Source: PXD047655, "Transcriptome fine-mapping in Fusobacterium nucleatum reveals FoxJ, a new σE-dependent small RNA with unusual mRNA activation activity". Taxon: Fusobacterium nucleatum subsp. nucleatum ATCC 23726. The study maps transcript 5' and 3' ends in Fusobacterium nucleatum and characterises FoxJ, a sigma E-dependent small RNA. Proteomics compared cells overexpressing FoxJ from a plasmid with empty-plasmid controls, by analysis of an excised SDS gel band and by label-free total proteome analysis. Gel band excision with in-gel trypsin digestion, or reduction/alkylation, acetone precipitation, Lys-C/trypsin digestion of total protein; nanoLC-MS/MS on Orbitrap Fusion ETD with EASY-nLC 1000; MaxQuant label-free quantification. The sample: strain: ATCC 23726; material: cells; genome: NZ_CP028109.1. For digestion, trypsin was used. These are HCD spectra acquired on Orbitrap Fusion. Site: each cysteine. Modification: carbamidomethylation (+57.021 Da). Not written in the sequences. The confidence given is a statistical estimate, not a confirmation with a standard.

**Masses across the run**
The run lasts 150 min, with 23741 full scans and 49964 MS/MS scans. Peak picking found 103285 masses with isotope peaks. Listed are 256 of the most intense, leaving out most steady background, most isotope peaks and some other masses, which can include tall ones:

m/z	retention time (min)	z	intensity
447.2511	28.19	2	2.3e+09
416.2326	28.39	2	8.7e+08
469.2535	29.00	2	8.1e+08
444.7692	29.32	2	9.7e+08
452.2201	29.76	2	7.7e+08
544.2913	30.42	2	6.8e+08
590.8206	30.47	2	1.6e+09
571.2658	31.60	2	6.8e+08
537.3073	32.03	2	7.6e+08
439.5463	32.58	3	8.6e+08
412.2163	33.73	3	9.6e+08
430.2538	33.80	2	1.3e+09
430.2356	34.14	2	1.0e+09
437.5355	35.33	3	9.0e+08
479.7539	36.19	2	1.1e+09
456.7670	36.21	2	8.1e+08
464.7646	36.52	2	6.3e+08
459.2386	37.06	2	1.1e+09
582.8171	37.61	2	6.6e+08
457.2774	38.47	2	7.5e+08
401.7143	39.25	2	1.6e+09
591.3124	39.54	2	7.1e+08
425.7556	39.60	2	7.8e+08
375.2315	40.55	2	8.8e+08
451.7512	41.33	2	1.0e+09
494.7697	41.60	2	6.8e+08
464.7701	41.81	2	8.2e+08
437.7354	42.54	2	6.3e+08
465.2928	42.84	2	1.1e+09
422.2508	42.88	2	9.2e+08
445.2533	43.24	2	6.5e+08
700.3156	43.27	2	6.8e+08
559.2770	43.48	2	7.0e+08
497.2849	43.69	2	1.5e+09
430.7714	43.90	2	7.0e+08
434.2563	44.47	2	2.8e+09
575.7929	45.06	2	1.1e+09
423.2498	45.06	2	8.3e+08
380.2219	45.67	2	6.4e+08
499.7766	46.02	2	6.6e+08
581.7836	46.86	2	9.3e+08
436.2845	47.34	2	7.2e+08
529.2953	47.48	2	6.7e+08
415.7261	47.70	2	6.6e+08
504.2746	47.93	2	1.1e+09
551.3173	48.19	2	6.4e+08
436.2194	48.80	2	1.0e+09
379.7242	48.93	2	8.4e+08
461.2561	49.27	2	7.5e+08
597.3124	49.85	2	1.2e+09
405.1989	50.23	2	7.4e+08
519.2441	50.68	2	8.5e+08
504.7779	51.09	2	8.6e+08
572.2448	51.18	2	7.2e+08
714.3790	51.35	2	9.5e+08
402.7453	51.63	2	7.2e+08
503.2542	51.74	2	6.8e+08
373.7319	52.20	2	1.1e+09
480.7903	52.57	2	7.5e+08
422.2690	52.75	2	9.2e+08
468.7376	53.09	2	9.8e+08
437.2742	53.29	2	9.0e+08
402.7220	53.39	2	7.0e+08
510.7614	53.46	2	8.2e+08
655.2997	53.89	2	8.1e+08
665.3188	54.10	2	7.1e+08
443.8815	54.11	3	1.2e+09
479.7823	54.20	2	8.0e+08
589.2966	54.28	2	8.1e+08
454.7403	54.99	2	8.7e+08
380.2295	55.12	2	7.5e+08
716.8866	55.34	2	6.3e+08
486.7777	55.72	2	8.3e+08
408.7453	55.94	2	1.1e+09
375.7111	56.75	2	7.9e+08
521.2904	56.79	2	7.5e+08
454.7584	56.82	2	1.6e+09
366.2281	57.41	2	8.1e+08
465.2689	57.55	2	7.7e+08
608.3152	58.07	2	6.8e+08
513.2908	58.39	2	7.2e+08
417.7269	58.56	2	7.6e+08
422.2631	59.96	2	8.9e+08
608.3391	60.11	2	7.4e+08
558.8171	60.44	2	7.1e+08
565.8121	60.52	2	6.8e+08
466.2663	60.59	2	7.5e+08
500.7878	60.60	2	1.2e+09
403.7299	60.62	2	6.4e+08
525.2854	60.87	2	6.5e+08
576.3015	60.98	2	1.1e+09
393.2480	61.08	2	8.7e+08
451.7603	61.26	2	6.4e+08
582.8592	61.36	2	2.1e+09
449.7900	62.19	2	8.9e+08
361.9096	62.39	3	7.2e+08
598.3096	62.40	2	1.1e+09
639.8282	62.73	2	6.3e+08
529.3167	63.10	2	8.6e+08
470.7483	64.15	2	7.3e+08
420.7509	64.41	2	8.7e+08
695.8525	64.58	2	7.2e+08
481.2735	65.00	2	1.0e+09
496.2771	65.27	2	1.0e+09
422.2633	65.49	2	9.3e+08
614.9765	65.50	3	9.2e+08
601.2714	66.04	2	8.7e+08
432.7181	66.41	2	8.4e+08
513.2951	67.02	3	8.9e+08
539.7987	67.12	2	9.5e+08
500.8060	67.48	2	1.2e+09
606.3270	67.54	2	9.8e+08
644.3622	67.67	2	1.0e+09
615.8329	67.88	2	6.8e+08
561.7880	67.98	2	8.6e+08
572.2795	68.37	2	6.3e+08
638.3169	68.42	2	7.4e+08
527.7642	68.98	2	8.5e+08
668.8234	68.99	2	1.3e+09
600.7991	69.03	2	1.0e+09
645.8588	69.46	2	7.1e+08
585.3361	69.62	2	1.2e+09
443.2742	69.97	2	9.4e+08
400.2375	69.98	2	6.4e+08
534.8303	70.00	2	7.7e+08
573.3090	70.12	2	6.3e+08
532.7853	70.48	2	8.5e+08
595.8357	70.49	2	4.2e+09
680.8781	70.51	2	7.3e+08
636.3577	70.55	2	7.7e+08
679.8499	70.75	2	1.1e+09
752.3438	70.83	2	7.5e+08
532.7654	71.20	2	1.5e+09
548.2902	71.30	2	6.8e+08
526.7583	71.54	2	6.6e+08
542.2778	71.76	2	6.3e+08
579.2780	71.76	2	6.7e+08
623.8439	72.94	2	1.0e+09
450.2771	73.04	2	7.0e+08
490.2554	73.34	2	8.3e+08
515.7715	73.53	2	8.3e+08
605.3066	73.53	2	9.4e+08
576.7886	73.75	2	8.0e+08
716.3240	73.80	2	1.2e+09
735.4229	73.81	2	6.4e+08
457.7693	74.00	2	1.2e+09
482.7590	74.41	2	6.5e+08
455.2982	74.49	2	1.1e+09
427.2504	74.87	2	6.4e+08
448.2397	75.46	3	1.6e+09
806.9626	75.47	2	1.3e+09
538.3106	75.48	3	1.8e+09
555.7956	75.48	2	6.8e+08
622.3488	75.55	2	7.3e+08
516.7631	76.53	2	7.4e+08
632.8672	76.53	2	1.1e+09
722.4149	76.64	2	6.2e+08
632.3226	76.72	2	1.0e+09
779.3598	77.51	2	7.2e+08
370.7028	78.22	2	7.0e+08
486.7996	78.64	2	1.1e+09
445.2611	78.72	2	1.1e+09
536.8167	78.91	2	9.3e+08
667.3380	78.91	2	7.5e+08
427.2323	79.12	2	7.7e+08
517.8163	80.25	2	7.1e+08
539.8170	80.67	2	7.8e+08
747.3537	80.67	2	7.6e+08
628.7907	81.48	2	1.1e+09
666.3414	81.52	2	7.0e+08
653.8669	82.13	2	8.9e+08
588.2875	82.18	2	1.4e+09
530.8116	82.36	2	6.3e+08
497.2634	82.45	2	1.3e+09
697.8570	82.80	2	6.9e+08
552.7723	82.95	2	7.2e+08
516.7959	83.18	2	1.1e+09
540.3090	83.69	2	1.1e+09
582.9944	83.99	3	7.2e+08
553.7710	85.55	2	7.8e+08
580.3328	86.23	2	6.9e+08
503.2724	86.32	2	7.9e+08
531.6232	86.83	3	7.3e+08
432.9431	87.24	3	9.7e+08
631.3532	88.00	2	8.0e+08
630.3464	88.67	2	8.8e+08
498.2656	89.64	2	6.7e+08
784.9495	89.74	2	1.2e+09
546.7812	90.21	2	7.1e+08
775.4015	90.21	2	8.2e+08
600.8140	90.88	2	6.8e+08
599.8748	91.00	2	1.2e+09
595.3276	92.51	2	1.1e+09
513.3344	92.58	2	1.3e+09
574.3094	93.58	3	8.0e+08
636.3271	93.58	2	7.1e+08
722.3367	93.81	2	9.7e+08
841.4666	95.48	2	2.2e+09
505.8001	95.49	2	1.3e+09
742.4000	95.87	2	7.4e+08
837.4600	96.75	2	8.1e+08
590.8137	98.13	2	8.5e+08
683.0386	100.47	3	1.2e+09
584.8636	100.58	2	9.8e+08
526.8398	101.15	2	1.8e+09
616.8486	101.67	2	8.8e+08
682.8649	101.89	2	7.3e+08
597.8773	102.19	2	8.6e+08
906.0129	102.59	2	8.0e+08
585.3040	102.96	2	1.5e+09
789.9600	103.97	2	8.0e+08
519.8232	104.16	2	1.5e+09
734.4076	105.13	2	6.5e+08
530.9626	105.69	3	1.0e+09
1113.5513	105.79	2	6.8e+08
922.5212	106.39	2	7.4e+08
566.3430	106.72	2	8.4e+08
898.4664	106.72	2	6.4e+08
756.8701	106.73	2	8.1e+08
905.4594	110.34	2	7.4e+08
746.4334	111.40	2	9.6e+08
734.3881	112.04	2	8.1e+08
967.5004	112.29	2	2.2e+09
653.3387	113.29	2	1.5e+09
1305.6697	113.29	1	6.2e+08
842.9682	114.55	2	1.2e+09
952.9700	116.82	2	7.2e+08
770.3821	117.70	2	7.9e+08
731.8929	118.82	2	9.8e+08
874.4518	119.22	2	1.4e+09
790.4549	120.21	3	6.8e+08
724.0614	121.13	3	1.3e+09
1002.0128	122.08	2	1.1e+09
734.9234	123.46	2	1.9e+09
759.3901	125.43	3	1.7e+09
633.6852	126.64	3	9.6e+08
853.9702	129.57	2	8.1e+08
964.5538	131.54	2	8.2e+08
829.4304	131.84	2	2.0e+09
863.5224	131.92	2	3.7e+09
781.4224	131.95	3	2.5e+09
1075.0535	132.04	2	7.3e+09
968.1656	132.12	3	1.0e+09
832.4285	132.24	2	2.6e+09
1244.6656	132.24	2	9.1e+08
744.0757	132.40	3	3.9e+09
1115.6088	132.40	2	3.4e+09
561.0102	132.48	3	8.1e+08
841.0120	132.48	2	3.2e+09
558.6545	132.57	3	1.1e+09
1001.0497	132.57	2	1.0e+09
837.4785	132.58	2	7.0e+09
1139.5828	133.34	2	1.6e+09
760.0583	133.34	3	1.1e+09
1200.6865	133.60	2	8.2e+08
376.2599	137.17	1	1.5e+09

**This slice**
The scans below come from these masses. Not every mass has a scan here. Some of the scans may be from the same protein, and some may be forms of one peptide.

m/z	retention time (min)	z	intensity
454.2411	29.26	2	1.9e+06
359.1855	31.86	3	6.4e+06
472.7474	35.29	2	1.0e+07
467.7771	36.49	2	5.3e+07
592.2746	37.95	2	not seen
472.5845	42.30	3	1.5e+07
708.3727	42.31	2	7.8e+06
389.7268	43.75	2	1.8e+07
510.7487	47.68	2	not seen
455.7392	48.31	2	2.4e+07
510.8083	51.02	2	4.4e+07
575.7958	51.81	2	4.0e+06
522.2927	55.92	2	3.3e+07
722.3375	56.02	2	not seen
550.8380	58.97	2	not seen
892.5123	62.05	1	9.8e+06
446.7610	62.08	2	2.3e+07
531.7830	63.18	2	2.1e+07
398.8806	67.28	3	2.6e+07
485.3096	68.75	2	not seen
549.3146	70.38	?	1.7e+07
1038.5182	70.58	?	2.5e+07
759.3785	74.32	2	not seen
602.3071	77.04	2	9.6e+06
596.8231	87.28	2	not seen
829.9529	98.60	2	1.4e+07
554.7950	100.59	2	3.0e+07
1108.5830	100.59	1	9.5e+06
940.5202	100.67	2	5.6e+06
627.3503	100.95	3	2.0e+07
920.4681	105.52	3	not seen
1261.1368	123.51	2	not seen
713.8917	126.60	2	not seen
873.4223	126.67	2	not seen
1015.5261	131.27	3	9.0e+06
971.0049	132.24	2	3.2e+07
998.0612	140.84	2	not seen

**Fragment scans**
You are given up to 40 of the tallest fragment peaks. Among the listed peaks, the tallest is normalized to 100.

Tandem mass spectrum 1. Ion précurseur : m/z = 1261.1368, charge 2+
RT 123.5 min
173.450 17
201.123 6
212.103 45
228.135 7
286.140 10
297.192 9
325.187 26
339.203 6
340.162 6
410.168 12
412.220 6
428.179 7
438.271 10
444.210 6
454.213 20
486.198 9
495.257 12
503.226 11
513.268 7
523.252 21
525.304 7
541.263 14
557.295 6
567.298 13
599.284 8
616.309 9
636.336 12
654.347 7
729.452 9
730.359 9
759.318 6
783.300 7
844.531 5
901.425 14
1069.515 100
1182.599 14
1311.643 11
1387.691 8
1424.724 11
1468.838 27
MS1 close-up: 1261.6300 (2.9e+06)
Leading candidate: ESPNILSENIIEIPAGNYLCFK (near certain)
Protein: Transcriptional regulator, MerR family (HMPREF0397_2019, D5RFN4)
Interpreted peaks:
* 1069.515 = y9
* 212.103 = int. PN
* 325.187 = int. PNI
* 523.252 = b5-H2O
* 454.213 = y3
* 901.425 = y7
* 1182.599 = y10
* 541.263 = b5
* 567.298 = y4
* 410.168 = b4-H2O
* 636.336 = b6-H2O
* 503.226 = int. PAGNY
* 1424.724 = y12
* 1311.643 = y11
* 438.271 = int. PNIL
* 286.140 = a3
* 730.359 = y5
* 616.309 = int. PAGNYL
* 654.347 = b6
* 525.304 = int. PNILS
* 513.268 = a5
* 428.179 = b4
* 228.135 = int. NI
* 339.203 = int. IPAG
* 340.162 = int. PAGN
* 412.220 = int. SPNI
* 444.210 = int. LSEN
* 201.123 = int. LS

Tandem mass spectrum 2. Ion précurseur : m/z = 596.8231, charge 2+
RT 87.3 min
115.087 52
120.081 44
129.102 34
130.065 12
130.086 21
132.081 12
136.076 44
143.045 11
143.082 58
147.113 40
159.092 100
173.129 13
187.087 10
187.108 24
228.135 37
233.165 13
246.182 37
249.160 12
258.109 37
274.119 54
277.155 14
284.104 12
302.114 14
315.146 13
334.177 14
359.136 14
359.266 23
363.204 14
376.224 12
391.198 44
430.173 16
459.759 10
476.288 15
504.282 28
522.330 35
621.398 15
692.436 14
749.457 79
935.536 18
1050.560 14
Leading candidate: AADWGAVYIVK (near certain)
Protein: Glucosamine-6-phosphate deaminase (nagB, Q8REG1)
Interpreted peaks:
* 159.092 = imm. W
* 749.457 = y7
* 143.082 = b2
* 274.119 = int. DW-CO
* 115.087 = a2
* 136.076 = imm. Y
* 391.198 = int. GAVY
* 147.113 = y1
* 246.182 = y2
* 228.135 = int. GAV
* 258.109 = b3
* 522.330 = y4
* 129.102 = y1-H2O
* 359.266 = y3
* 130.086 = y1-NH3
* 935.536 = y8
* 430.173 = int. ADWG
* 621.398 = y5
* 1050.560 = y9
* 692.436 = y6
* 277.155 = int. YI
* 302.114 = int. DW
* 359.136 = int. DWG
* 334.177 = int. AVY
* 315.146 = int. WGA
* 376.224 = int. VYI
* 249.160 = int. YI-CO
* 459.759 = y8-NH3(2+)

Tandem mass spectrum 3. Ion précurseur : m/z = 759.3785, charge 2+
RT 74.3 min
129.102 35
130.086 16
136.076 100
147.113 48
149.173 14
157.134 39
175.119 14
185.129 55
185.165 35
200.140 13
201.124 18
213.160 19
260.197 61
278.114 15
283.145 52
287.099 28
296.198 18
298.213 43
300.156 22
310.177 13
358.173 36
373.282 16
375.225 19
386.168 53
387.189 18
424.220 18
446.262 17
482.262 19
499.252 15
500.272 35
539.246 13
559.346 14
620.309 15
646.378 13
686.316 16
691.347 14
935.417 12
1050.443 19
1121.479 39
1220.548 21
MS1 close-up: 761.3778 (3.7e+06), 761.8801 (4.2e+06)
Leading candidate: AIIVADEDACAELK (near certain)
Protein: Glucosamine-6-phosphate deaminase (nagB, Q8REG1)
Interpreted peaks:
* 260.197 = y2
* 185.129 = b2
* 147.113 = y1
* 298.213 = b3
* 157.134 = a2
* 1121.479 = y10
* 129.102 = y1-H2O
* 1220.548 = y11
* 1050.443 = y9
* 130.086 = y1-NH3
* 620.309 = y5
* 691.347 = y6
* 935.417 = y8

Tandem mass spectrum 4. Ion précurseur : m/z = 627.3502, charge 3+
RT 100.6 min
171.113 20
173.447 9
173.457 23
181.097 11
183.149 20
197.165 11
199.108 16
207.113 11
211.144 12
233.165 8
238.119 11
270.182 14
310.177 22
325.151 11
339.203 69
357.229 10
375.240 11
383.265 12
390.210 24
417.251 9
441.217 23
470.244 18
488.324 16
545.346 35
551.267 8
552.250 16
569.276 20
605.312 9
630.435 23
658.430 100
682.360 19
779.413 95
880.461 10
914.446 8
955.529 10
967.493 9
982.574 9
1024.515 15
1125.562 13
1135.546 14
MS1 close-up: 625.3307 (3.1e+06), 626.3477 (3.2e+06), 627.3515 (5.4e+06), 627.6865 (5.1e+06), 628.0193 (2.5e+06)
Leading candidate: KFVLGLPTGSTPLQMYK (near certain)
Protein: Glucosamine-6-phosphate deaminase (nagB, Q8REG1)
Interpreted peaks:
* 658.430 = b6
* 779.413 = y6
* 339.203 = int. PLQ
* 545.346 = b5
* 390.210 = y6(2+)
* 630.435 = a6
* 441.217 = y3
* 310.177 = y2
* 183.149 = int. LP-CO
* 569.276 = y4
* 171.113 = int. LG
* 682.360 = y5
* 470.244 = int. PLQM
* 552.250 = y4-NH3
* 199.108 = int. PT
* 488.324 = b4
* 1024.515 = y9
* 270.182 = int. VLG
* 1125.562 = y10
* 383.265 = int. VLGL
* 211.144 = int. LP
* 375.240 = b3
* 181.097 = int. PT-H2O
* 880.461 = y7
* 357.229 = b3-H2O
* 967.493 = y8
* 417.251 = int. FVLG
* 982.574 = b10-H2O
* 551.267 = y4-H2O

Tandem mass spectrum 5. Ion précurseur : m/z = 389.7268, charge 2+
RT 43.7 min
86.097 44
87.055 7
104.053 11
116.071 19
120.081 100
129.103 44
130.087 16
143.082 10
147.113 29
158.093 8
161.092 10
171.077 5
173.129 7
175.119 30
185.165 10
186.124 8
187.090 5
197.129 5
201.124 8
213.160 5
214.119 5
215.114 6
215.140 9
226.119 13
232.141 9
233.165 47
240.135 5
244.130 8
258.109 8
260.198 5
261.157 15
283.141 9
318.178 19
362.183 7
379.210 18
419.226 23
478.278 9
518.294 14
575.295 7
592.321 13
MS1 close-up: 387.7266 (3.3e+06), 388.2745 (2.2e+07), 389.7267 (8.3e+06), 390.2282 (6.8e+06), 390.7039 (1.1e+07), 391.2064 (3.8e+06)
Leading candidate: FIVTGNK (near certain)
Protein: Glucosamine-6-phosphate deaminase (nagB, Q8REG1)
Interpreted peaks:
* 120.081 = imm. F
* 233.165 = a2
* 129.103 = y1-H2O
* 86.097 = imm. L/I
* 147.113 = y1
* 419.226 = y4
* 318.178 = y3
* 130.087 = y1-NH3
* 261.157 = b2
* 518.294 = b5
* 185.165 = int. IV-CO
* 201.124 = int. VT
* 244.130 = y2-NH3
* 173.129 = int. VT-CO
* 87.055 = imm. N
* 213.160 = int. IV

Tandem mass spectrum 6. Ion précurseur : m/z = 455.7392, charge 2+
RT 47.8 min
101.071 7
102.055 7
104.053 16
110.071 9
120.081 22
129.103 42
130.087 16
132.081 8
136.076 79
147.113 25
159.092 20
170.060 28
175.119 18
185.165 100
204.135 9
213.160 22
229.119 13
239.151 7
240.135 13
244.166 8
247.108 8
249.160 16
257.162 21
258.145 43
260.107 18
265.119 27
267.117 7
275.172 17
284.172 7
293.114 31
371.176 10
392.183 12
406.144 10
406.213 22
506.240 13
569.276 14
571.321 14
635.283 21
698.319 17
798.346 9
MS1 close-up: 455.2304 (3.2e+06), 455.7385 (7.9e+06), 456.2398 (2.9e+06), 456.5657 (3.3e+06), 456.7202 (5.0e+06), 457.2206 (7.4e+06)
Leading candidate: LVEYMQK (near certain)
Protein: Ribonuclease R (rnr, D5RAL6)
Interpreted peaks:
* 185.165 = a2
* 136.076 = imm. Y
* 258.145 = y2-NH3
* 129.103 = y1-H2O
* 293.114 = int. EY
* 265.119 = int. EY-CO
* 147.113 = y1
* 406.213 = y3
* 213.160 = b2
* 257.162 = y2-H2O
* 260.107 = int. MQ
* 275.172 = y2
* 698.319 = y5
* 130.087 = y1-NH3
* 104.053 = imm. M
* 569.276 = y4
* 229.119 = int. VE
* 392.183 = int. VEY
* 101.071 = imm. Q
* 102.055 = imm. E

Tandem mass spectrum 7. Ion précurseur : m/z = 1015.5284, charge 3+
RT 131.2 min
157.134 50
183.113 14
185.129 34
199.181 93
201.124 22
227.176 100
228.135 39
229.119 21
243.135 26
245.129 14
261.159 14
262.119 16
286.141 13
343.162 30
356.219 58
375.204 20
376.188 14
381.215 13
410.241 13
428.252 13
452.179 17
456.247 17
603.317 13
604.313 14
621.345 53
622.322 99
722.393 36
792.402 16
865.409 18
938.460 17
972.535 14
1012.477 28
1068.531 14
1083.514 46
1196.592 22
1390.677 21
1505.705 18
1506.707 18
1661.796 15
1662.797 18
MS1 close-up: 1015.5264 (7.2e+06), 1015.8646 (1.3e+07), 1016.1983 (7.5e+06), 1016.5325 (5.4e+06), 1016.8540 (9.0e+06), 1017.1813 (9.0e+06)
Leading candidate: ILEVGGIDLFLGGVGVDGHIAFNEPGSSFK (very likely)
Protein: Glucosamine-6-phosphate deaminase (nagB, Q8REG1)
Interpreted peaks:
* 227.176 = b2
* 622.322 = y6
* 199.181 = a2
* 356.219 = b3
* 157.134 = int. IA-CO
* 1083.514 = y10
* 228.135 = int. GGI
* 185.129 = int. IA
* 343.162 = int. EVGG
* 1012.477 = y9
* 243.135 = int. LE
* 201.124 = int. EV-CO
* 1196.592 = y11
* 229.119 = int. EV
* 1390.677 = y13
* 375.204 = int. FLGG
* 865.409 = y8
* 1506.707 = y14+i
* 1662.797 = y16+i
* 1505.705 = y14
* 262.119 = int. FN
* 1661.796 = y16
* 604.313 = y6-H2O
* 376.188 = y7(2+)
* 261.159 = int. LF
* 972.535 = b20-H2O(2+)
* 286.141 = int. EVG
* 381.215 = y3

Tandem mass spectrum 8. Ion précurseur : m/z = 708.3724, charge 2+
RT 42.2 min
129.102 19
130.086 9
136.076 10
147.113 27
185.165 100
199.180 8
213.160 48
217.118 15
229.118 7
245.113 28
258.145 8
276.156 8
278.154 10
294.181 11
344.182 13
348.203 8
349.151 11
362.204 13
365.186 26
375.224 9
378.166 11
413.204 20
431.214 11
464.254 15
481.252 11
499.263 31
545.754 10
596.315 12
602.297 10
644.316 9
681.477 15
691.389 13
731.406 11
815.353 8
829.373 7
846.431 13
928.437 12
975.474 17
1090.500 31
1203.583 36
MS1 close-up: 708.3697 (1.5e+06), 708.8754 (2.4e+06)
Leading candidate: VILDEDNNKVEK (near certain)
Protein: Ribonuclease R (rnr, D5RAL6)
Interpreted peaks:
* 185.165 = a2
* 213.160 = b2
* 1203.583 = y10
* 1090.500 = y9
* 147.113 = y1
* 129.102 = y1-H2O
* 975.474 = y8
* 846.431 = y7
* 731.406 = y6
* 602.297 = y10(2+)
* 545.754 = y9(2+)
* 130.086 = y1-NH3
* 375.224 = y3
* 258.145 = y2-H2O
* 276.156 = y2
* 229.118 = int. LD

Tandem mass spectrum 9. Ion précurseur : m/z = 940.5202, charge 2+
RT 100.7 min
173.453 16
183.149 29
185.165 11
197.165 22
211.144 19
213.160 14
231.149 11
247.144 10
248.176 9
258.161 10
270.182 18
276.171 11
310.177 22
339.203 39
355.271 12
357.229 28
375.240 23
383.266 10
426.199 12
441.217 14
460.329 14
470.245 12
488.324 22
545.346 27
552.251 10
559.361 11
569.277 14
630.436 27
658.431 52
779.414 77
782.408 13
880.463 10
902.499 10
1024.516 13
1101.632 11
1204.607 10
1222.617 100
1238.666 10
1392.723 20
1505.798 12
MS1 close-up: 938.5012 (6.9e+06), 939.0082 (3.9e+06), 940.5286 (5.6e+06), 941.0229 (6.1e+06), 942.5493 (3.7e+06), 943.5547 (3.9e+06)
Same neutral mass as scan 4, in a different charge state and at about the same time. Shared peaks include that scan's b5, b6, y2, y3, y4, y6, y7 and y9.
Leading candidate: KFVLGLPTGSTPLQMYK (near certain)
Protein: Glucosamine-6-phosphate deaminase (nagB, Q8REG1)
Interpreted peaks:
* 1222.617 = y11
* 779.414 = y6
* 658.431 = b6
* 339.203 = int. PLQ
* 183.149 = int. LP-CO
* 357.229 = b3-H2O
* 545.346 = b5
* 630.436 = a6
* 375.240 = b3
* 488.324 = b4
* 310.177 = y2
* 1392.723 = y13
* 211.144 = int. LP
* 270.182 = int. VLG
* 213.160 = int. VL
* 569.277 = y4
* 460.329 = a4
* 441.217 = y3
* 1024.516 = y9
* 1505.798 = y14
* 470.245 = int. PLQM
* 276.171 = b2
* 185.165 = int. VL-CO
* 1101.632 = b11
* 383.266 = int. VLGL
* 258.161 = b2-H2O
* 247.144 = int. FV
* 880.463 = y7
* 1204.607 = y11-H2O
* 552.251 = y4-NH3
* 248.176 = a2

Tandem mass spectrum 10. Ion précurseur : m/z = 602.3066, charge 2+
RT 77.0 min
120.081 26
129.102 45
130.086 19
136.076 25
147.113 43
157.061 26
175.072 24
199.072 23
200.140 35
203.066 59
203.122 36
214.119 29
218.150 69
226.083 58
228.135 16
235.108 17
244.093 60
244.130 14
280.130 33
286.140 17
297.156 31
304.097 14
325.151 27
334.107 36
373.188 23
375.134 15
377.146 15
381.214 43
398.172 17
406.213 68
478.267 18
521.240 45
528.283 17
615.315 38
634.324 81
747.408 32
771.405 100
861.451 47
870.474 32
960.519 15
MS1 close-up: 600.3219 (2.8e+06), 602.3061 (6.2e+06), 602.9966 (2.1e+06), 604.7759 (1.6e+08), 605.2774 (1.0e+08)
Leading candidate: ENVNILN[Deamidated]GMAK (near certain)
Protein: Glucosamine-6-phosphate deaminase (nagB, Q8REG1)
Interpreted peaks:
* 634.324 = y6
* 218.150 = y2
* 406.213 = y4
* 244.093 = b2
* 226.083 = b2-H2O
* 861.451 = y8
* 129.102 = y1-H2O
* 521.240 = y5
* 147.113 = y1
* 200.140 = y2-H2O
* 747.408 = y7
* 214.119 = int. NV
* 325.151 = b3-H2O
* 130.086 = y1-NH3
* 286.140 = int. LN[Deamidated]G
* 228.135 = int. NI
* 375.134 = int. N[Deamidated]GMA
* 960.519 = y9
* 304.097 = int. N[Deamidated]GM

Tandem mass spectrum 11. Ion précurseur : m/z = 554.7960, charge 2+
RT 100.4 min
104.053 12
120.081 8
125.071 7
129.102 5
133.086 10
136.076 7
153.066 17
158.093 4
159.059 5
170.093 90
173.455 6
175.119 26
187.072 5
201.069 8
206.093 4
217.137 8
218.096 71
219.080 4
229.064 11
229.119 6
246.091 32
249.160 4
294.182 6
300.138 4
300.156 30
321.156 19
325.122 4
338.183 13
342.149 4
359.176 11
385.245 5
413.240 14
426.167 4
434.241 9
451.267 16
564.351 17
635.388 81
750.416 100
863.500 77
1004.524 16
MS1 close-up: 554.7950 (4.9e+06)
Leading candidate: NMIDALIYR (near certain)
Protein: Ribonuclease R (rnr, D5RAL6)
Interpreted peaks:
* 750.416 = y6
* 635.388 = y5
* 863.500 = y7
* 218.096 = a2
* 246.091 = b2
* 300.156 = int. IDA
* 175.119 = y1
* 321.156 = y2-NH3
* 564.351 = y4
* 451.267 = y3
* 413.240 = int. IDAL
* 338.183 = y2
* 104.053 = imm. M
* 229.064 = b2-NH3
* 359.176 = b3
* 434.241 = y3-NH3
* 136.076 = imm. Y
* 229.119 = int. ID
* 187.072 = int. DA
* 342.149 = b3-NH3
* 158.093 = y1-NH3

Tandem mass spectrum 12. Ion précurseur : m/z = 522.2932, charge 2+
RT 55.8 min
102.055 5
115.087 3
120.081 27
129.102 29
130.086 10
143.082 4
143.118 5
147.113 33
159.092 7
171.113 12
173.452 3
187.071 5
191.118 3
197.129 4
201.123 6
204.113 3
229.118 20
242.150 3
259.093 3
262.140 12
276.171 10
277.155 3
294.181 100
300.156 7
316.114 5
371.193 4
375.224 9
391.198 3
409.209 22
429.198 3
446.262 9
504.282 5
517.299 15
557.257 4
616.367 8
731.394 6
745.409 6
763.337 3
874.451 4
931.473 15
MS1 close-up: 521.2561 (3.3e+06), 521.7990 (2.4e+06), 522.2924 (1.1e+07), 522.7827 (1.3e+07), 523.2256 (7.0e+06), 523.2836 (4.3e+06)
Leading candidate: DIAQELLNK (likely)
Interpreted peaks:
* 147.113 = y1
* 129.102 = y1-H2O
* 229.118 = b2
* 130.086 = y1-NH3
* 616.367 = y5
* 300.156 = b3
* 201.123 = a2
* 102.055 = imm. E
* 557.257 = b5

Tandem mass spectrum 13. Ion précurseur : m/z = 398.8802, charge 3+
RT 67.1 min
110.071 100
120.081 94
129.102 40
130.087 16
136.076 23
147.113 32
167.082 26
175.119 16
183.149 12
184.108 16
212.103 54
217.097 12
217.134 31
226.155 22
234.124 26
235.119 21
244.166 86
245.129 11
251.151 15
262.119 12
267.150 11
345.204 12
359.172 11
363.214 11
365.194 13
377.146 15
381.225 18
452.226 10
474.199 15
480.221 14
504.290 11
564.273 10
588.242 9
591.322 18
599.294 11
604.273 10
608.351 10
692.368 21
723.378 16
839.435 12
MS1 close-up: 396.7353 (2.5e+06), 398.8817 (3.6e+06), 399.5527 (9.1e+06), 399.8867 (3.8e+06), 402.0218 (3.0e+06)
Leading candidate: IPNFDNLHPK (toss-up); IPNFDNIHPK (toss-up)
I/L variants: identical fragment masses.
Protein: Ribonuclease R (rnr, D5RAL6)
Interpreted peaks (best match):
* 110.071 = imm. H
* 120.081 = imm. F
* 244.166 = y2
* 212.103 = int. PN
* 129.102 = y1-H2O
* 147.113 = y1
* 234.124 = int. NF-CO
* 226.155 = y2-H2O
* 235.119 = int. HP
* 591.322 = y5-NH3
* 381.225 = y3
* 184.108 = int. PN-CO
* 130.087 = y1-NH3
* 723.378 = y6
* 377.146 = int. NFD
* 474.199 = int. PNFD
* 251.151 = int. LH
* 480.221 = int. DNLH
* 365.194 = int. NLH
* 183.149 = a2
* 262.119 = int. NF
* 359.172 = int. PNF
* 363.214 = y3-H2O
* 608.351 = y5
* 588.242 = int. PNFDN

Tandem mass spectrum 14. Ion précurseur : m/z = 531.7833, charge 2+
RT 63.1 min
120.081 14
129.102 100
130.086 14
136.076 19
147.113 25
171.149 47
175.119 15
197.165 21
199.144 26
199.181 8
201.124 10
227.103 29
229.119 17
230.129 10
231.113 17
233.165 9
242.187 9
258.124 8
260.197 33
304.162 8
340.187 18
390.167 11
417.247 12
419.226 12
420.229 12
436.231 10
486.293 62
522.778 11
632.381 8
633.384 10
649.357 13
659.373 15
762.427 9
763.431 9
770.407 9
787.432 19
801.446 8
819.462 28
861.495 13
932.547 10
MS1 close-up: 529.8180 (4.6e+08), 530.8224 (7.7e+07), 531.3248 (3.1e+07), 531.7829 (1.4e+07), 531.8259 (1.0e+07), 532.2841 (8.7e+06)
Leading candidate: QFQEIIER (very likely)
Protein: Ribonuclease R (rnr, D5RAL6)
Interpreted peaks:
* 787.432 = y6
* 175.119 = y1
* 659.373 = y5
* 120.081 = imm. F
* 417.247 = y3
* 522.778 = p-H2O(2+)
* 770.407 = y6-NH3
* 304.162 = y2
* 258.124 = b2-H2O

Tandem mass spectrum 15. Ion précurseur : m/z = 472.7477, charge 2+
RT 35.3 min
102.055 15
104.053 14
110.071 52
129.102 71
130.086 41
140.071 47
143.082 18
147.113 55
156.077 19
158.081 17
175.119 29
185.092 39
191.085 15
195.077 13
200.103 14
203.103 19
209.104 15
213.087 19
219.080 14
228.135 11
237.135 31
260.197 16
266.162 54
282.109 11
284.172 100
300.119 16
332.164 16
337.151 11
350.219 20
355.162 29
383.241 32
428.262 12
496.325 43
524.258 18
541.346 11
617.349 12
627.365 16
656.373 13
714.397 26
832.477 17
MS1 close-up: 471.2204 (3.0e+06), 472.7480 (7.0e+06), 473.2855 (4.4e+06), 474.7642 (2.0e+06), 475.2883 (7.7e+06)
Leading candidate: ETSMLVHK (near certain)
Protein: Ribonuclease R (rnr, D5RAL6)
Interpreted peaks:
* 284.172 = y2
* 129.102 = y1-H2O
* 147.113 = y1
* 266.162 = y2-H2O
* 110.071 = imm. H
* 496.325 = y4
* 130.086 = y1-NH3
* 383.241 = y3
* 237.135 = int. VH
* 714.397 = y6
* 350.219 = int. LVH
* 213.087 = b2-H2O
* 203.103 = a2
* 627.365 = y5
* 332.164 = int. SML
* 300.119 = b3-H2O
* 102.055 = a1
* 191.085 = int. SM-CO
* 104.053 = imm. M
* 219.080 = int. SM

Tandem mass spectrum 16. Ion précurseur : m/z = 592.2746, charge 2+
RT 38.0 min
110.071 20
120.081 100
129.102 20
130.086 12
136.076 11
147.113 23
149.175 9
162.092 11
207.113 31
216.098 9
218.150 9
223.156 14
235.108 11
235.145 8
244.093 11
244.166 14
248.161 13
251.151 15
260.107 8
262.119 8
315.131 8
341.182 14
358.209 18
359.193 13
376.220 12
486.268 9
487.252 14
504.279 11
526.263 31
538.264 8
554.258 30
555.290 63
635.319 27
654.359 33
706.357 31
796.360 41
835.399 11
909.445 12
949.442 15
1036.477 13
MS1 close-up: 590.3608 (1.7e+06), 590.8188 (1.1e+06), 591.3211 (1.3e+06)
Leading candidate: FSNEAMQQTK (near certain)
Protein: Ribonuclease R (rnr, D5RAL6)
Interpreted peaks:
* 120.081 = imm. F
* 706.357 = y6
* 207.113 = a2
* 635.319 = y5
* 147.113 = y1
* 129.102 = y1-H2O
* 358.209 = y3-H2O
* 949.442 = y8
* 487.252 = y4-NH3
* 1036.477 = y9
* 248.161 = y2
* 359.193 = y3-NH3
* 130.086 = y1-NH3
* 376.220 = y3
* 504.279 = y4
* 835.399 = y7
* 244.093 = int. NE
* 235.108 = b2
* 216.098 = int. NE-CO
* 486.268 = y4-H2O
* 315.131 = int. NEA
* 260.107 = int. MQ

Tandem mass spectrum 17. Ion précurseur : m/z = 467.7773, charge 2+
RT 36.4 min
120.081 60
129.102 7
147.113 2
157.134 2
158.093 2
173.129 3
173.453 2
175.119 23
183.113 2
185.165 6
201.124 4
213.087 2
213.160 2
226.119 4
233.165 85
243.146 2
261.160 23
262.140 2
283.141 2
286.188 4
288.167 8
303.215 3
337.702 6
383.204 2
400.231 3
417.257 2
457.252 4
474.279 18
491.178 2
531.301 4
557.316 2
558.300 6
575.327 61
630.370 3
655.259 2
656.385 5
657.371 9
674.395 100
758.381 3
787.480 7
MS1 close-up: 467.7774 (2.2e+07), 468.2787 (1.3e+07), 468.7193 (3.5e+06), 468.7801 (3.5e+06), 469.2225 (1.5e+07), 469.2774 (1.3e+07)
Compared with scan 5, this peptide measures about 156.10 Da heavier. The peaks in common include that scan's b2. Moved by the same mass: scan 5's y1 to 303.215 (y2 here), y3 to 474.279 (y4 here), y4 to 575.327 (y5 here).
Leading candidate: FIVTGNKR (near certain)
Protein: Glucosamine-6-phosphate deaminase (nagB, Q8REG1)
Interpreted peaks:
* 674.395 = y6
* 233.165 = a2
* 575.327 = y5
* 120.081 = imm. F
* 175.119 = y1
* 261.160 = b2
* 474.279 = y4
* 657.371 = y6-NH3
* 288.167 = y5(2+)
* 787.480 = y7
* 337.702 = y6(2+)
* 558.300 = y5-NH3
* 185.165 = int. IV-CO
* 656.385 = y6-H2O
* 201.124 = int. VT
* 286.188 = y2-NH3
* 457.252 = y4-NH3
* 303.215 = y2
* 173.129 = int. VT-CO
* 400.231 = y3-NH3
* 417.257 = y3
* 158.093 = y1-NH3
* 557.316 = y5-H2O
* 213.160 = int. IV
* 243.146 = int. NK
* 183.113 = int. VT-H2O

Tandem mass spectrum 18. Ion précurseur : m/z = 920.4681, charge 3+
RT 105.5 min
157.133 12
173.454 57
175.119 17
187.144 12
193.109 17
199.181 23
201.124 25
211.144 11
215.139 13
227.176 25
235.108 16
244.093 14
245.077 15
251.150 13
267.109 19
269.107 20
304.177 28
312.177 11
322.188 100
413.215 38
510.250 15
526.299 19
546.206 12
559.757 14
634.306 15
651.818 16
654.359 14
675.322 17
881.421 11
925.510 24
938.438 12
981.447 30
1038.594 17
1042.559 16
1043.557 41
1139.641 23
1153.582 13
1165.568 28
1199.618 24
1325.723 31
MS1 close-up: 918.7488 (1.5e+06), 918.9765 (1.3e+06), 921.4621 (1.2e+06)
Leading candidate: ALHMGIEEGINHMWTISALQLHEK picked at isotope +1 (near certain)
Protein: Glucosamine-6-phosphate deaminase (nagB, Q8REG1)
Interpreted peaks:
* 322.188 = b3
* 413.215 = y3
* 1325.723 = y11
* 304.177 = b3-H2O
* 1165.568 = b11
* 201.124 = int. IS
* 925.510 = y8
* 1139.641 = y10
* 269.107 = int. HM
* 526.299 = y4
* 267.109 = int. HE
* 1038.594 = y9
* 651.818 = b12(2+)
* 510.250 = b5
* 654.359 = y5
* 251.150 = int. LH
* 1153.582 = y20(2+)
* 215.139 = int. TI
* 187.144 = int. TI-CO
* 157.133 = a2
* 938.438 = b9
* 881.421 = b8

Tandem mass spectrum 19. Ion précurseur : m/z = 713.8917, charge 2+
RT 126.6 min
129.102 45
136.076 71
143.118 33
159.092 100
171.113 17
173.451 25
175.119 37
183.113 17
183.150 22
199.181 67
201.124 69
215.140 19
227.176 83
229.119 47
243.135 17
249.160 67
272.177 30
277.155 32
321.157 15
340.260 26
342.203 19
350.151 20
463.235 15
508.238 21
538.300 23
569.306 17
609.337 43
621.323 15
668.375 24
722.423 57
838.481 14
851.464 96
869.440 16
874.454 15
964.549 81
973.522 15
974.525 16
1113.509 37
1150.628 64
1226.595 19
Leading candidate: IYWLELASIYR (near certain)
Protein: Ribonuclease R (rnr, D5RAL6)
Interpreted peaks:
* 159.092 = imm. W
* 851.464 = y7
* 964.549 = y8
* 136.076 = imm. Y
* 201.124 = int. SI
* 249.160 = a2
* 1150.628 = y9
* 722.423 = y6
* 609.337 = y5
* 175.119 = y1
* 277.155 = b2
* 538.300 = y4
* 350.151 = int. YW
* 215.140 = int. LE-CO
* 243.135 = int. LE
* 183.113 = int. SI-H2O
* 463.235 = b3
* 321.157 = y2-NH3

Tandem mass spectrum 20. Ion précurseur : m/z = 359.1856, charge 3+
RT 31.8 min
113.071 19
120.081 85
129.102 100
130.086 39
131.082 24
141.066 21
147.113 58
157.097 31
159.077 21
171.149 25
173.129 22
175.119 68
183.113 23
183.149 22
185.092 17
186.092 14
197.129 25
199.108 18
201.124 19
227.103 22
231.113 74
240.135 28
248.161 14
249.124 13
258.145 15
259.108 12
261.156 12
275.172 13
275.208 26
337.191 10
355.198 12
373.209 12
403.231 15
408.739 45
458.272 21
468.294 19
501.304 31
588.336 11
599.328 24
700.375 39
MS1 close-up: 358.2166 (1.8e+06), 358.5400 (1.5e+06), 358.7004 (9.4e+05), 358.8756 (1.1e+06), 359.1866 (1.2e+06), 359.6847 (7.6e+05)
Leading candidate: EFNPSPEKK (near certain)
Protein: Glucosamine-6-phosphate deaminase (nagB, Q8REG1)
Interpreted peaks:
* 129.102 = y1-H2O
* 120.081 = imm. F
* 147.113 = y1
* 130.086 = y1-NH3
* 501.304 = y4
* 275.208 = y2
* 249.124 = a2
* 259.108 = b2-H2O
* 355.198 = int. PEK
* 588.336 = y5

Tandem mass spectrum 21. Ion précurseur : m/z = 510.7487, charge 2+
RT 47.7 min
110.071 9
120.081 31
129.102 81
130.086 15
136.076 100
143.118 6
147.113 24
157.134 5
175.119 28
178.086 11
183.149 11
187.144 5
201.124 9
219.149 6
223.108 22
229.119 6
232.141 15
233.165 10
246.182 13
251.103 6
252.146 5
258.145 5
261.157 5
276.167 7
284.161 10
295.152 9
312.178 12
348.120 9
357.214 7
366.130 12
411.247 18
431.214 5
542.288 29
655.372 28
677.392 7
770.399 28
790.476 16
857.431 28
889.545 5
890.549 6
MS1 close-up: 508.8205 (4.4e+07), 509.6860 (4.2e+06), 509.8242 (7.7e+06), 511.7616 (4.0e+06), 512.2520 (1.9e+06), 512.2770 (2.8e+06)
Leading candidate: YSDLMVHR (near certain)
Protein: Ribonuclease R (rnr, D5RAL6)
Interpreted peaks:
* 136.076 = imm. Y
* 542.288 = y4
* 770.399 = y6
* 857.431 = y7
* 655.372 = y5
* 175.119 = y1
* 223.108 = a2
* 411.247 = y3
* 312.178 = y2
* 366.130 = b3
* 201.124 = int. DL-CO
* 110.071 = imm. H
* 348.120 = b3-H2O
* 295.152 = y2-NH3
* 251.103 = b2
* 229.119 = int. DL

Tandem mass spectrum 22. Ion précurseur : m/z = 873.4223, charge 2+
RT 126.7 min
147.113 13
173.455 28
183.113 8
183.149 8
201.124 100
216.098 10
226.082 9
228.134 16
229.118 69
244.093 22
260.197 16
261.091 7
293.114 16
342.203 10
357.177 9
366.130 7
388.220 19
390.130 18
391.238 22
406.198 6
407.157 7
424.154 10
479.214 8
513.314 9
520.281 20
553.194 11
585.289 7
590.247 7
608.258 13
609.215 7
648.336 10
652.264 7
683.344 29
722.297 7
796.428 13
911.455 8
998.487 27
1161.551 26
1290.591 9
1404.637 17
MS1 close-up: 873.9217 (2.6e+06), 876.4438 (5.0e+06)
Leading candidate: DLINEYSDIYEMLK (near certain)
Protein: Ribonuclease R (rnr, D5RAL6)
Interpreted peaks:
* 201.124 = a2
* 229.118 = b2
* 683.344 = y5
* 998.487 = y8
* 1161.551 = y9
* 391.238 = y3
* 244.093 = int. NE
* 520.281 = y4
* 1404.637 = y11
* 228.134 = int. IN
* 293.114 = int. EY
* 260.197 = y2
* 796.428 = y6
* 147.113 = y1
* 342.203 = b3
* 424.154 = int. YEM
* 216.098 = int. NE-CO
* 357.177 = int. INE
* 226.082 = int. NE-H2O
* 1290.591 = y10
* 479.214 = int. YSDI
* 911.455 = y7
* 407.157 = int. NEY
* 585.289 = b5
* 261.091 = int. EM
* 366.130 = int. YSD
* 406.198 = int. IYE

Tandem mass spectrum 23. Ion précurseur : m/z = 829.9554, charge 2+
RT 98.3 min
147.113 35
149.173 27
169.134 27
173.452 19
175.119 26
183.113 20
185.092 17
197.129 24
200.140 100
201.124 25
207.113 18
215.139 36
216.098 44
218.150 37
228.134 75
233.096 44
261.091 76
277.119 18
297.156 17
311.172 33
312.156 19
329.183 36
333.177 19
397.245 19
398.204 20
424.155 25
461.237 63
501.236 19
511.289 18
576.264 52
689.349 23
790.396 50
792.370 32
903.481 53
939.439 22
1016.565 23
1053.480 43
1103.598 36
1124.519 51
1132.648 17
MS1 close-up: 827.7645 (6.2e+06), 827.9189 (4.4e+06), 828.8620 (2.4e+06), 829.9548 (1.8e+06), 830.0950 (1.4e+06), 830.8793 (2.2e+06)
Leading candidate: NLTNLSIITIDGADAK (near certain)
Protein: Ribonuclease R (rnr, D5RAL6)
Interpreted peaks:
* 200.140 = a2
* 228.134 = b2
* 461.237 = y5
* 903.481 = y9
* 576.264 = y6
* 790.396 = y8
* 216.098 = int. TN
* 218.150 = y2
* 1103.598 = y11
* 215.139 = int. LT
* 329.183 = b3
* 147.113 = y1
* 311.172 = b3-H2O
* 201.124 = y2-NH3
* 197.129 = int. LT-H2O
* 689.349 = y7
* 1016.565 = y10
* 333.177 = y3
* 312.156 = b3-NH3

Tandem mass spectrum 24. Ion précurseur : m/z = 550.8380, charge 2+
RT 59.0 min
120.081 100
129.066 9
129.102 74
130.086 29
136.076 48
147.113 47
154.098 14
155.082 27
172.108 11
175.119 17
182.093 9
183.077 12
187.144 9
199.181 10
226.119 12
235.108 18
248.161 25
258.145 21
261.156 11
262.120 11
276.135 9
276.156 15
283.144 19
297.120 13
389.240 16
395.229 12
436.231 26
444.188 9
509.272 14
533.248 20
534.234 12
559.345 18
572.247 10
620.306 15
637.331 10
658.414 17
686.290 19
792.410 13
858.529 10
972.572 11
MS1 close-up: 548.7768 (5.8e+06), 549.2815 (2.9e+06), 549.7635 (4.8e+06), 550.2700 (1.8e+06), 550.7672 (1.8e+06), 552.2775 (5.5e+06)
Leading candidate: KNTVVGILEK (near certain)
Protein: Ribonuclease R (rnr, D5RAL6)
Interpreted peaks:
* 129.102 = y1-H2O
* 147.113 = y1
* 130.086 = y1-NH3
* 258.145 = y2-H2O
* 559.345 = y5
* 658.414 = y6
* 389.240 = y3
* 276.156 = y2
* 226.119 = b2-NH3
* 972.572 = y9
* 858.529 = y8

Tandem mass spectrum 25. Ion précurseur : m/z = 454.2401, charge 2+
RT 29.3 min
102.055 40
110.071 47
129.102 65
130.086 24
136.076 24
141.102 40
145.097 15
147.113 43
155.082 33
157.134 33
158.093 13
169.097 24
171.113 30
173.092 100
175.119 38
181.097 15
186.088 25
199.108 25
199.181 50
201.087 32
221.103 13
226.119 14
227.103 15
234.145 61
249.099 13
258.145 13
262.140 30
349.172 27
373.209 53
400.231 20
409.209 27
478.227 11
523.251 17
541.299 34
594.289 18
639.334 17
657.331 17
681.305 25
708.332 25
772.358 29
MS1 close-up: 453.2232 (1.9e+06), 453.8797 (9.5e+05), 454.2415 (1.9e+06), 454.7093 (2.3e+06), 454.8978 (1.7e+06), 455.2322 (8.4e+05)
Leading candidate: ILGSSTN[Deamidated]SK (near certain)
Protein: Ribonuclease R (rnr, D5RAL6)
Interpreted peaks:
* 129.102 = y1-H2O
* 234.145 = y2
* 199.181 = a2
* 147.113 = y1
* 541.299 = b6-H2O
* 349.172 = y3
* 681.305 = y7
* 130.086 = y1-NH3
* 258.145 = int. LGS

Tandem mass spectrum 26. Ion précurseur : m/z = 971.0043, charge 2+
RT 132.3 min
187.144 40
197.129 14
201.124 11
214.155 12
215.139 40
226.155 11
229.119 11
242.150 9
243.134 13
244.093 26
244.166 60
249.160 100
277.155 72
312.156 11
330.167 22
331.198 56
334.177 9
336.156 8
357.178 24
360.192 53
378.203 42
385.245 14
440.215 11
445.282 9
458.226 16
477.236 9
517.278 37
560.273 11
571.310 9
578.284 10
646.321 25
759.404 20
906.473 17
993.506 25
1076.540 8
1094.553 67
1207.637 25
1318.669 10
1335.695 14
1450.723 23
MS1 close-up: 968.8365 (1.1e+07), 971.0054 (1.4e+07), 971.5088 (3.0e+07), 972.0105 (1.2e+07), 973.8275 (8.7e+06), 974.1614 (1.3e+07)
Leading candidate: YLTLDQITSFLEWSPK (near certain)
Protein: Ribonuclease R (rnr, D5RAL6)
Interpreted peaks:
* 249.160 = a2
* 277.155 = b2
* 1094.553 = y9
* 244.166 = y2
* 331.198 = y3
* 360.192 = b3-H2O
* 378.203 = b3
* 215.139 = int. LT
* 187.144 = int. LT-CO
* 517.278 = y4
* 244.093 = int. DQ
* 993.506 = y8
* 1207.637 = y10
* 646.321 = y5
* 357.178 = int. LDQ
* 1450.723 = y12
* 330.167 = int. TLD
* 759.404 = y6
* 906.473 = y7
* 458.226 = int. TLDQ
* 1335.695 = y11
* 197.129 = int. LT-H2O
* 243.134 = int. LE
* 214.155 = int. QI-CO
* 229.119 = int. LD
* 201.124 = int. LD-CO
* 312.156 = int. TLD-H2O
* 226.155 = y2-H2O
* 1318.669 = y11-NH3
* 242.150 = int. QI
* 477.236 = int. SFLE
* 336.156 = int. TSF
* 1076.540 = y9-H2O

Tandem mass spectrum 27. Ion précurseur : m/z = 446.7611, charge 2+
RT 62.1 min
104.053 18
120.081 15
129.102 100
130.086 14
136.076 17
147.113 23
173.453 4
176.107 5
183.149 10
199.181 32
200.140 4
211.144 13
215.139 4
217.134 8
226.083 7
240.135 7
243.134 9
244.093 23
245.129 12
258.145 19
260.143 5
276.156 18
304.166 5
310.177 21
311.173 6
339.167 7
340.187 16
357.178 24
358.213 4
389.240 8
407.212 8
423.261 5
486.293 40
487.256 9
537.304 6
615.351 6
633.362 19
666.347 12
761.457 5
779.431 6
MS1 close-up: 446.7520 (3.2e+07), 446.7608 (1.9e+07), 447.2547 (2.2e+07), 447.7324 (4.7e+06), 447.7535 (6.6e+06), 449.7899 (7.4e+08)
Leading candidate: LIENLYK (near certain)
Protein: Glucosamine-6-phosphate deaminase (nagB, Q8REG1)
Interpreted peaks:
* 129.102 = y1-H2O
* 199.181 = a2
* 357.178 = int. IEN
* 147.113 = y1
* 310.177 = y2
* 136.076 = imm. Y
* 130.086 = y1-NH3
* 666.347 = y5
* 339.167 = int. IEN-H2O
* 779.431 = y6
* 537.304 = y4
* 423.261 = y3
Further peaks fit a co-eluting peptide: MKFPLEK/2 at m/z 446.75, with b2 260.143, y2 276.156, y3 389.240, b3 407.212, y4 486.293, y5 633.362, y6 761.457

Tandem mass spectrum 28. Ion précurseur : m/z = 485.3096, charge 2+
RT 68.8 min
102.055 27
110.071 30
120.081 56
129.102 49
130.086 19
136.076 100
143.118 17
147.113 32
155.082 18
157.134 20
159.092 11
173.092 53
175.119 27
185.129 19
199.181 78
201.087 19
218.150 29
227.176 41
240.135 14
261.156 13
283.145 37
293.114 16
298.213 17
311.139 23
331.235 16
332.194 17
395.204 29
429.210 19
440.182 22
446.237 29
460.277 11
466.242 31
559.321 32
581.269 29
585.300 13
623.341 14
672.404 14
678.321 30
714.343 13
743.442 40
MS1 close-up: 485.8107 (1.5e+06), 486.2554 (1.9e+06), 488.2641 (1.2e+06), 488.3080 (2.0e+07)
Leading candidate: ILAIINNAK (near certain)
Protein: AspT/YidE/YbjL antiporter duplication domain protein (HMPREF0397_0490, D5RBA5)
Interpreted peaks:
* 199.181 = a2
* 129.102 = y1-H2O
* 227.176 = b2
* 743.442 = y7
* 147.113 = y1
* 559.321 = y5
* 446.237 = y4
* 218.150 = y2
* 130.086 = y1-NH3
* 429.210 = y4-NH3
* 298.213 = b3
* 332.194 = y3
* 672.404 = y6

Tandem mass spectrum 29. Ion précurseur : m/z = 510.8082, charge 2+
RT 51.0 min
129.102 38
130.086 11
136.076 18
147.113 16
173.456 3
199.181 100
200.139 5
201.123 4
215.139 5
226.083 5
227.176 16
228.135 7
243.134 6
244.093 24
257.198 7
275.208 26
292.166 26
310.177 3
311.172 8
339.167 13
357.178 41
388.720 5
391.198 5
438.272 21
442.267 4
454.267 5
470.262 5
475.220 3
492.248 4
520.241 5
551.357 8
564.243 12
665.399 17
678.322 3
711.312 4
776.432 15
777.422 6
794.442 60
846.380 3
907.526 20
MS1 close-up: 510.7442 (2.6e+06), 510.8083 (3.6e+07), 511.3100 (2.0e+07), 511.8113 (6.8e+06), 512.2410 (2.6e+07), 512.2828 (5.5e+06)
Relative to scan 27, the neutral mass is about 128.09 Da heavier. The peaks in common include scan 27's y1. Moved by the same mass: scan 27's y2 to 438.272 (y3 here), y3 to 551.357 (y4 here), y4 to 665.399 (y5 here), y5 to 794.442 (y6 here), y6 to 907.526 (y7 here).
Leading candidate: LIENLYKK (near certain)
Protein: Glucosamine-6-phosphate deaminase (nagB, Q8REG1)
Interpreted peaks:
* 199.181 = a2
* 794.442 = y6
* 357.178 = int. IEN
* 129.102 = y1-H2O
* 292.166 = int. YK
* 275.208 = y2
* 244.093 = int. EN
* 438.272 = y3
* 907.526 = y7
* 136.076 = imm. Y
* 665.399 = y5
* 227.176 = b2
* 147.113 = y1
* 776.432 = y6-H2O
* 339.167 = int. IEN-H2O
* 130.086 = y1-NH3
* 551.357 = y4
* 228.135 = int. NL
* 257.198 = y2-H2O
* 777.422 = y6-NH3
* 243.134 = int. IE
* 470.262 = b4
* 520.241 = int. ENLY
* 391.198 = int. NLY
* 200.139 = int. NL-CO
* 454.267 = y7(2+)
* 226.083 = int. EN-H2O
* 388.720 = y6-H2O(2+)
* 215.139 = int. IE-CO
* 442.267 = a4

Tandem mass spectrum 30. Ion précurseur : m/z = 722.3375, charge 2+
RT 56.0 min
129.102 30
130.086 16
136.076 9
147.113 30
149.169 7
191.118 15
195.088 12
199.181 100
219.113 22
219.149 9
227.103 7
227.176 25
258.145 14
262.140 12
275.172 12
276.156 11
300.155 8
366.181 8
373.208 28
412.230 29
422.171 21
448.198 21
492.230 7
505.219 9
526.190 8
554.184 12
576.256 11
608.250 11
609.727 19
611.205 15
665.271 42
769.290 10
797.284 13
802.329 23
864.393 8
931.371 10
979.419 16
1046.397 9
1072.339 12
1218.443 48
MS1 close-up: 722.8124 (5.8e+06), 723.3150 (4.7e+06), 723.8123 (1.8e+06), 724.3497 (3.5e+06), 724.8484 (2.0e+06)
Leading candidate: FAFVDKEDSEEK (near certain)
Protein: Ribonuclease R (rnr, D5RAL6)
Interpreted peaks:
* 129.102 = y1-H2O
* 147.113 = y1
* 219.113 = b2
* 130.086 = y1-NH3
* 979.419 = y8
* 191.118 = a2
* 258.145 = y2-H2O
* 276.156 = y2
* 864.393 = y7
* 366.181 = b3
* 492.230 = y4
Further peaks fit a co-eluting peptide: LIGDDEHGWCDK/2 at m/z 722.81, with b2 227.176, y2 262.140, y3 422.171, y4 608.250, y5 665.271, y6 802.329, y7 931.371, y8 1046.397, y10 1218.443

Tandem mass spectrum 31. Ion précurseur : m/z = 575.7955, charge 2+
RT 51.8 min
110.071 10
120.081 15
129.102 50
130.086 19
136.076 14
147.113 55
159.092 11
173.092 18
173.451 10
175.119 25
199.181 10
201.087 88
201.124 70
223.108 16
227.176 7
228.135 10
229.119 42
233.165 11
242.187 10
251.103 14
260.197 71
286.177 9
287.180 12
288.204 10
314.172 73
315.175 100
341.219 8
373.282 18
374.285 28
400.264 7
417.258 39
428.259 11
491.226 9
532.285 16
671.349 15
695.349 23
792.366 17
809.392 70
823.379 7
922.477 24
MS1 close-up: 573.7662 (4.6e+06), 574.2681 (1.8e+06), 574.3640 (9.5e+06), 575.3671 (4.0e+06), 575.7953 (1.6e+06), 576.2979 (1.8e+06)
Leading candidate: DLINYDGGKR (near certain)
Protein: Competence protein (HMPREF0397_1880, D5RF95)
Interpreted peaks:
* 809.392 = y7
* 201.124 = a2
* 229.119 = b2
* 417.258 = y4
* 175.119 = y1
* 922.477 = y8
* 695.349 = y6
* 792.366 = y7-NH3
* 532.285 = y5
* 136.076 = imm. Y
* 341.219 = int. LIN

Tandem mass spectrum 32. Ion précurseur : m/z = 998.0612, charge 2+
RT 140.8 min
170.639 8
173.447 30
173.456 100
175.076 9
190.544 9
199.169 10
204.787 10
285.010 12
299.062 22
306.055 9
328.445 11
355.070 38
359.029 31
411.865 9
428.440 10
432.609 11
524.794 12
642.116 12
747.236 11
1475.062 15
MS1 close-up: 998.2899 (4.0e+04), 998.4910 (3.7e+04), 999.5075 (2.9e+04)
Leading candidate: unidentified

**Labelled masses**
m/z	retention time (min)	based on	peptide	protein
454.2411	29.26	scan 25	ILGSSTN[Deamidated]SK	rnr
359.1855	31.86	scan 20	EFNPSPEKK	nagB
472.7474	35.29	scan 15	ETSMLVHK	rnr
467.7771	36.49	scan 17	FIVTGNKR	nagB
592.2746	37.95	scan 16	FSNEAMQQTK	rnr
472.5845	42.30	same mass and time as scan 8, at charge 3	VILDEDNNKVEK	rnr
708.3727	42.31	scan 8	VILDEDNNKVEK	rnr
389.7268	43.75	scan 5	FIVTGNK	nagB
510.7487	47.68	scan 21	YSDLMVHR	rnr
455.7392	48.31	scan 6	LVEYMQK	rnr
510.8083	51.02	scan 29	LIENLYKK	nagB
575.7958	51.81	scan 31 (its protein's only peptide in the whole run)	DLINYDGGKR	Competence protein (D5RF95) (rests on one peptide)
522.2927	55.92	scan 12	DIAQELLNK (uncertain)	-
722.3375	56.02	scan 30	FAFVDKEDSEEK	rnr
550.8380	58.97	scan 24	KNTVVGILEK	rnr
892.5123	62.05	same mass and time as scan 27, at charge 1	LIENLYK	nagB
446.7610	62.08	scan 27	LIENLYK	nagB
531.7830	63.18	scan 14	QFQEIIER	rnr
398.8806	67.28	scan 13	IPNFDNLHPK (I or L uncertain)	rnr
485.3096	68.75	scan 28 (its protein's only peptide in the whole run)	ILAIINNAK	AspT/YidE/YbjL antiporter duplication domain protein (D5RBA5) (rests on one peptide)
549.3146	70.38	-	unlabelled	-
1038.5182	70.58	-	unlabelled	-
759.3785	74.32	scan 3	AIIVADEDACAELK	nagB
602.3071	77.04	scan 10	ENVNILN[Deamidated]GMAK	nagB
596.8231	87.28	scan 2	AADWGAVYIVK	nagB
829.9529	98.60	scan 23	NLTNLSIITIDGADAK	rnr
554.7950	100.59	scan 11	NMIDALIYR	rnr
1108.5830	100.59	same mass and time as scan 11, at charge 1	NMIDALIYR	rnr
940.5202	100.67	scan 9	KFVLGLPTGSTPLQMYK	nagB
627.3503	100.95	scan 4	KFVLGLPTGSTPLQMYK	nagB
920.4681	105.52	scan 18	ALHMGIEEGINHMWTISALQLHEK picked at isotope +1	nagB
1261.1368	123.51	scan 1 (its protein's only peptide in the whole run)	ESPNILSENIIEIPAGNYLCFK	Transcriptional regulator, MerR family (D5RFN4) (rests on one peptide)
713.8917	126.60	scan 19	IYWLELASIYR	rnr
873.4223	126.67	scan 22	DLINEYSDIYEMLK	rnr
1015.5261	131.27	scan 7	ILEVGGIDLFLGGVGVDGHIAFNEPGSSFK	nagB
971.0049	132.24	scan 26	YLTLDQITSFLEWSPK	rnr
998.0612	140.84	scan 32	unlabelled	-

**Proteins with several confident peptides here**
- Scans 2, 3, 4, 5, 7, 9, 10, 17, 18, 20, 27 and 29: 11 peptides of Glucosamine-6-phosphate deaminase (nagB, Q8REG1). These scans cover residues 3-21, 25-49, 101-111, 124-153, 210-247 and 267-274 of its 274 residues.
- Scans 6, 8, 11, 13, 14, 15, 16, 19, 21, 22, 23, 24, 25, 26 and 30: 15 peptides of Ribonuclease R (rnr, D5RAL6). These scans cover residues 19-34, 80-91, 136-145, 199-216, 223-232, 246-261, 379-392, 420-431, 459-469, 493-510, 515-522, 558-565 and 609-615 of its 700 residues.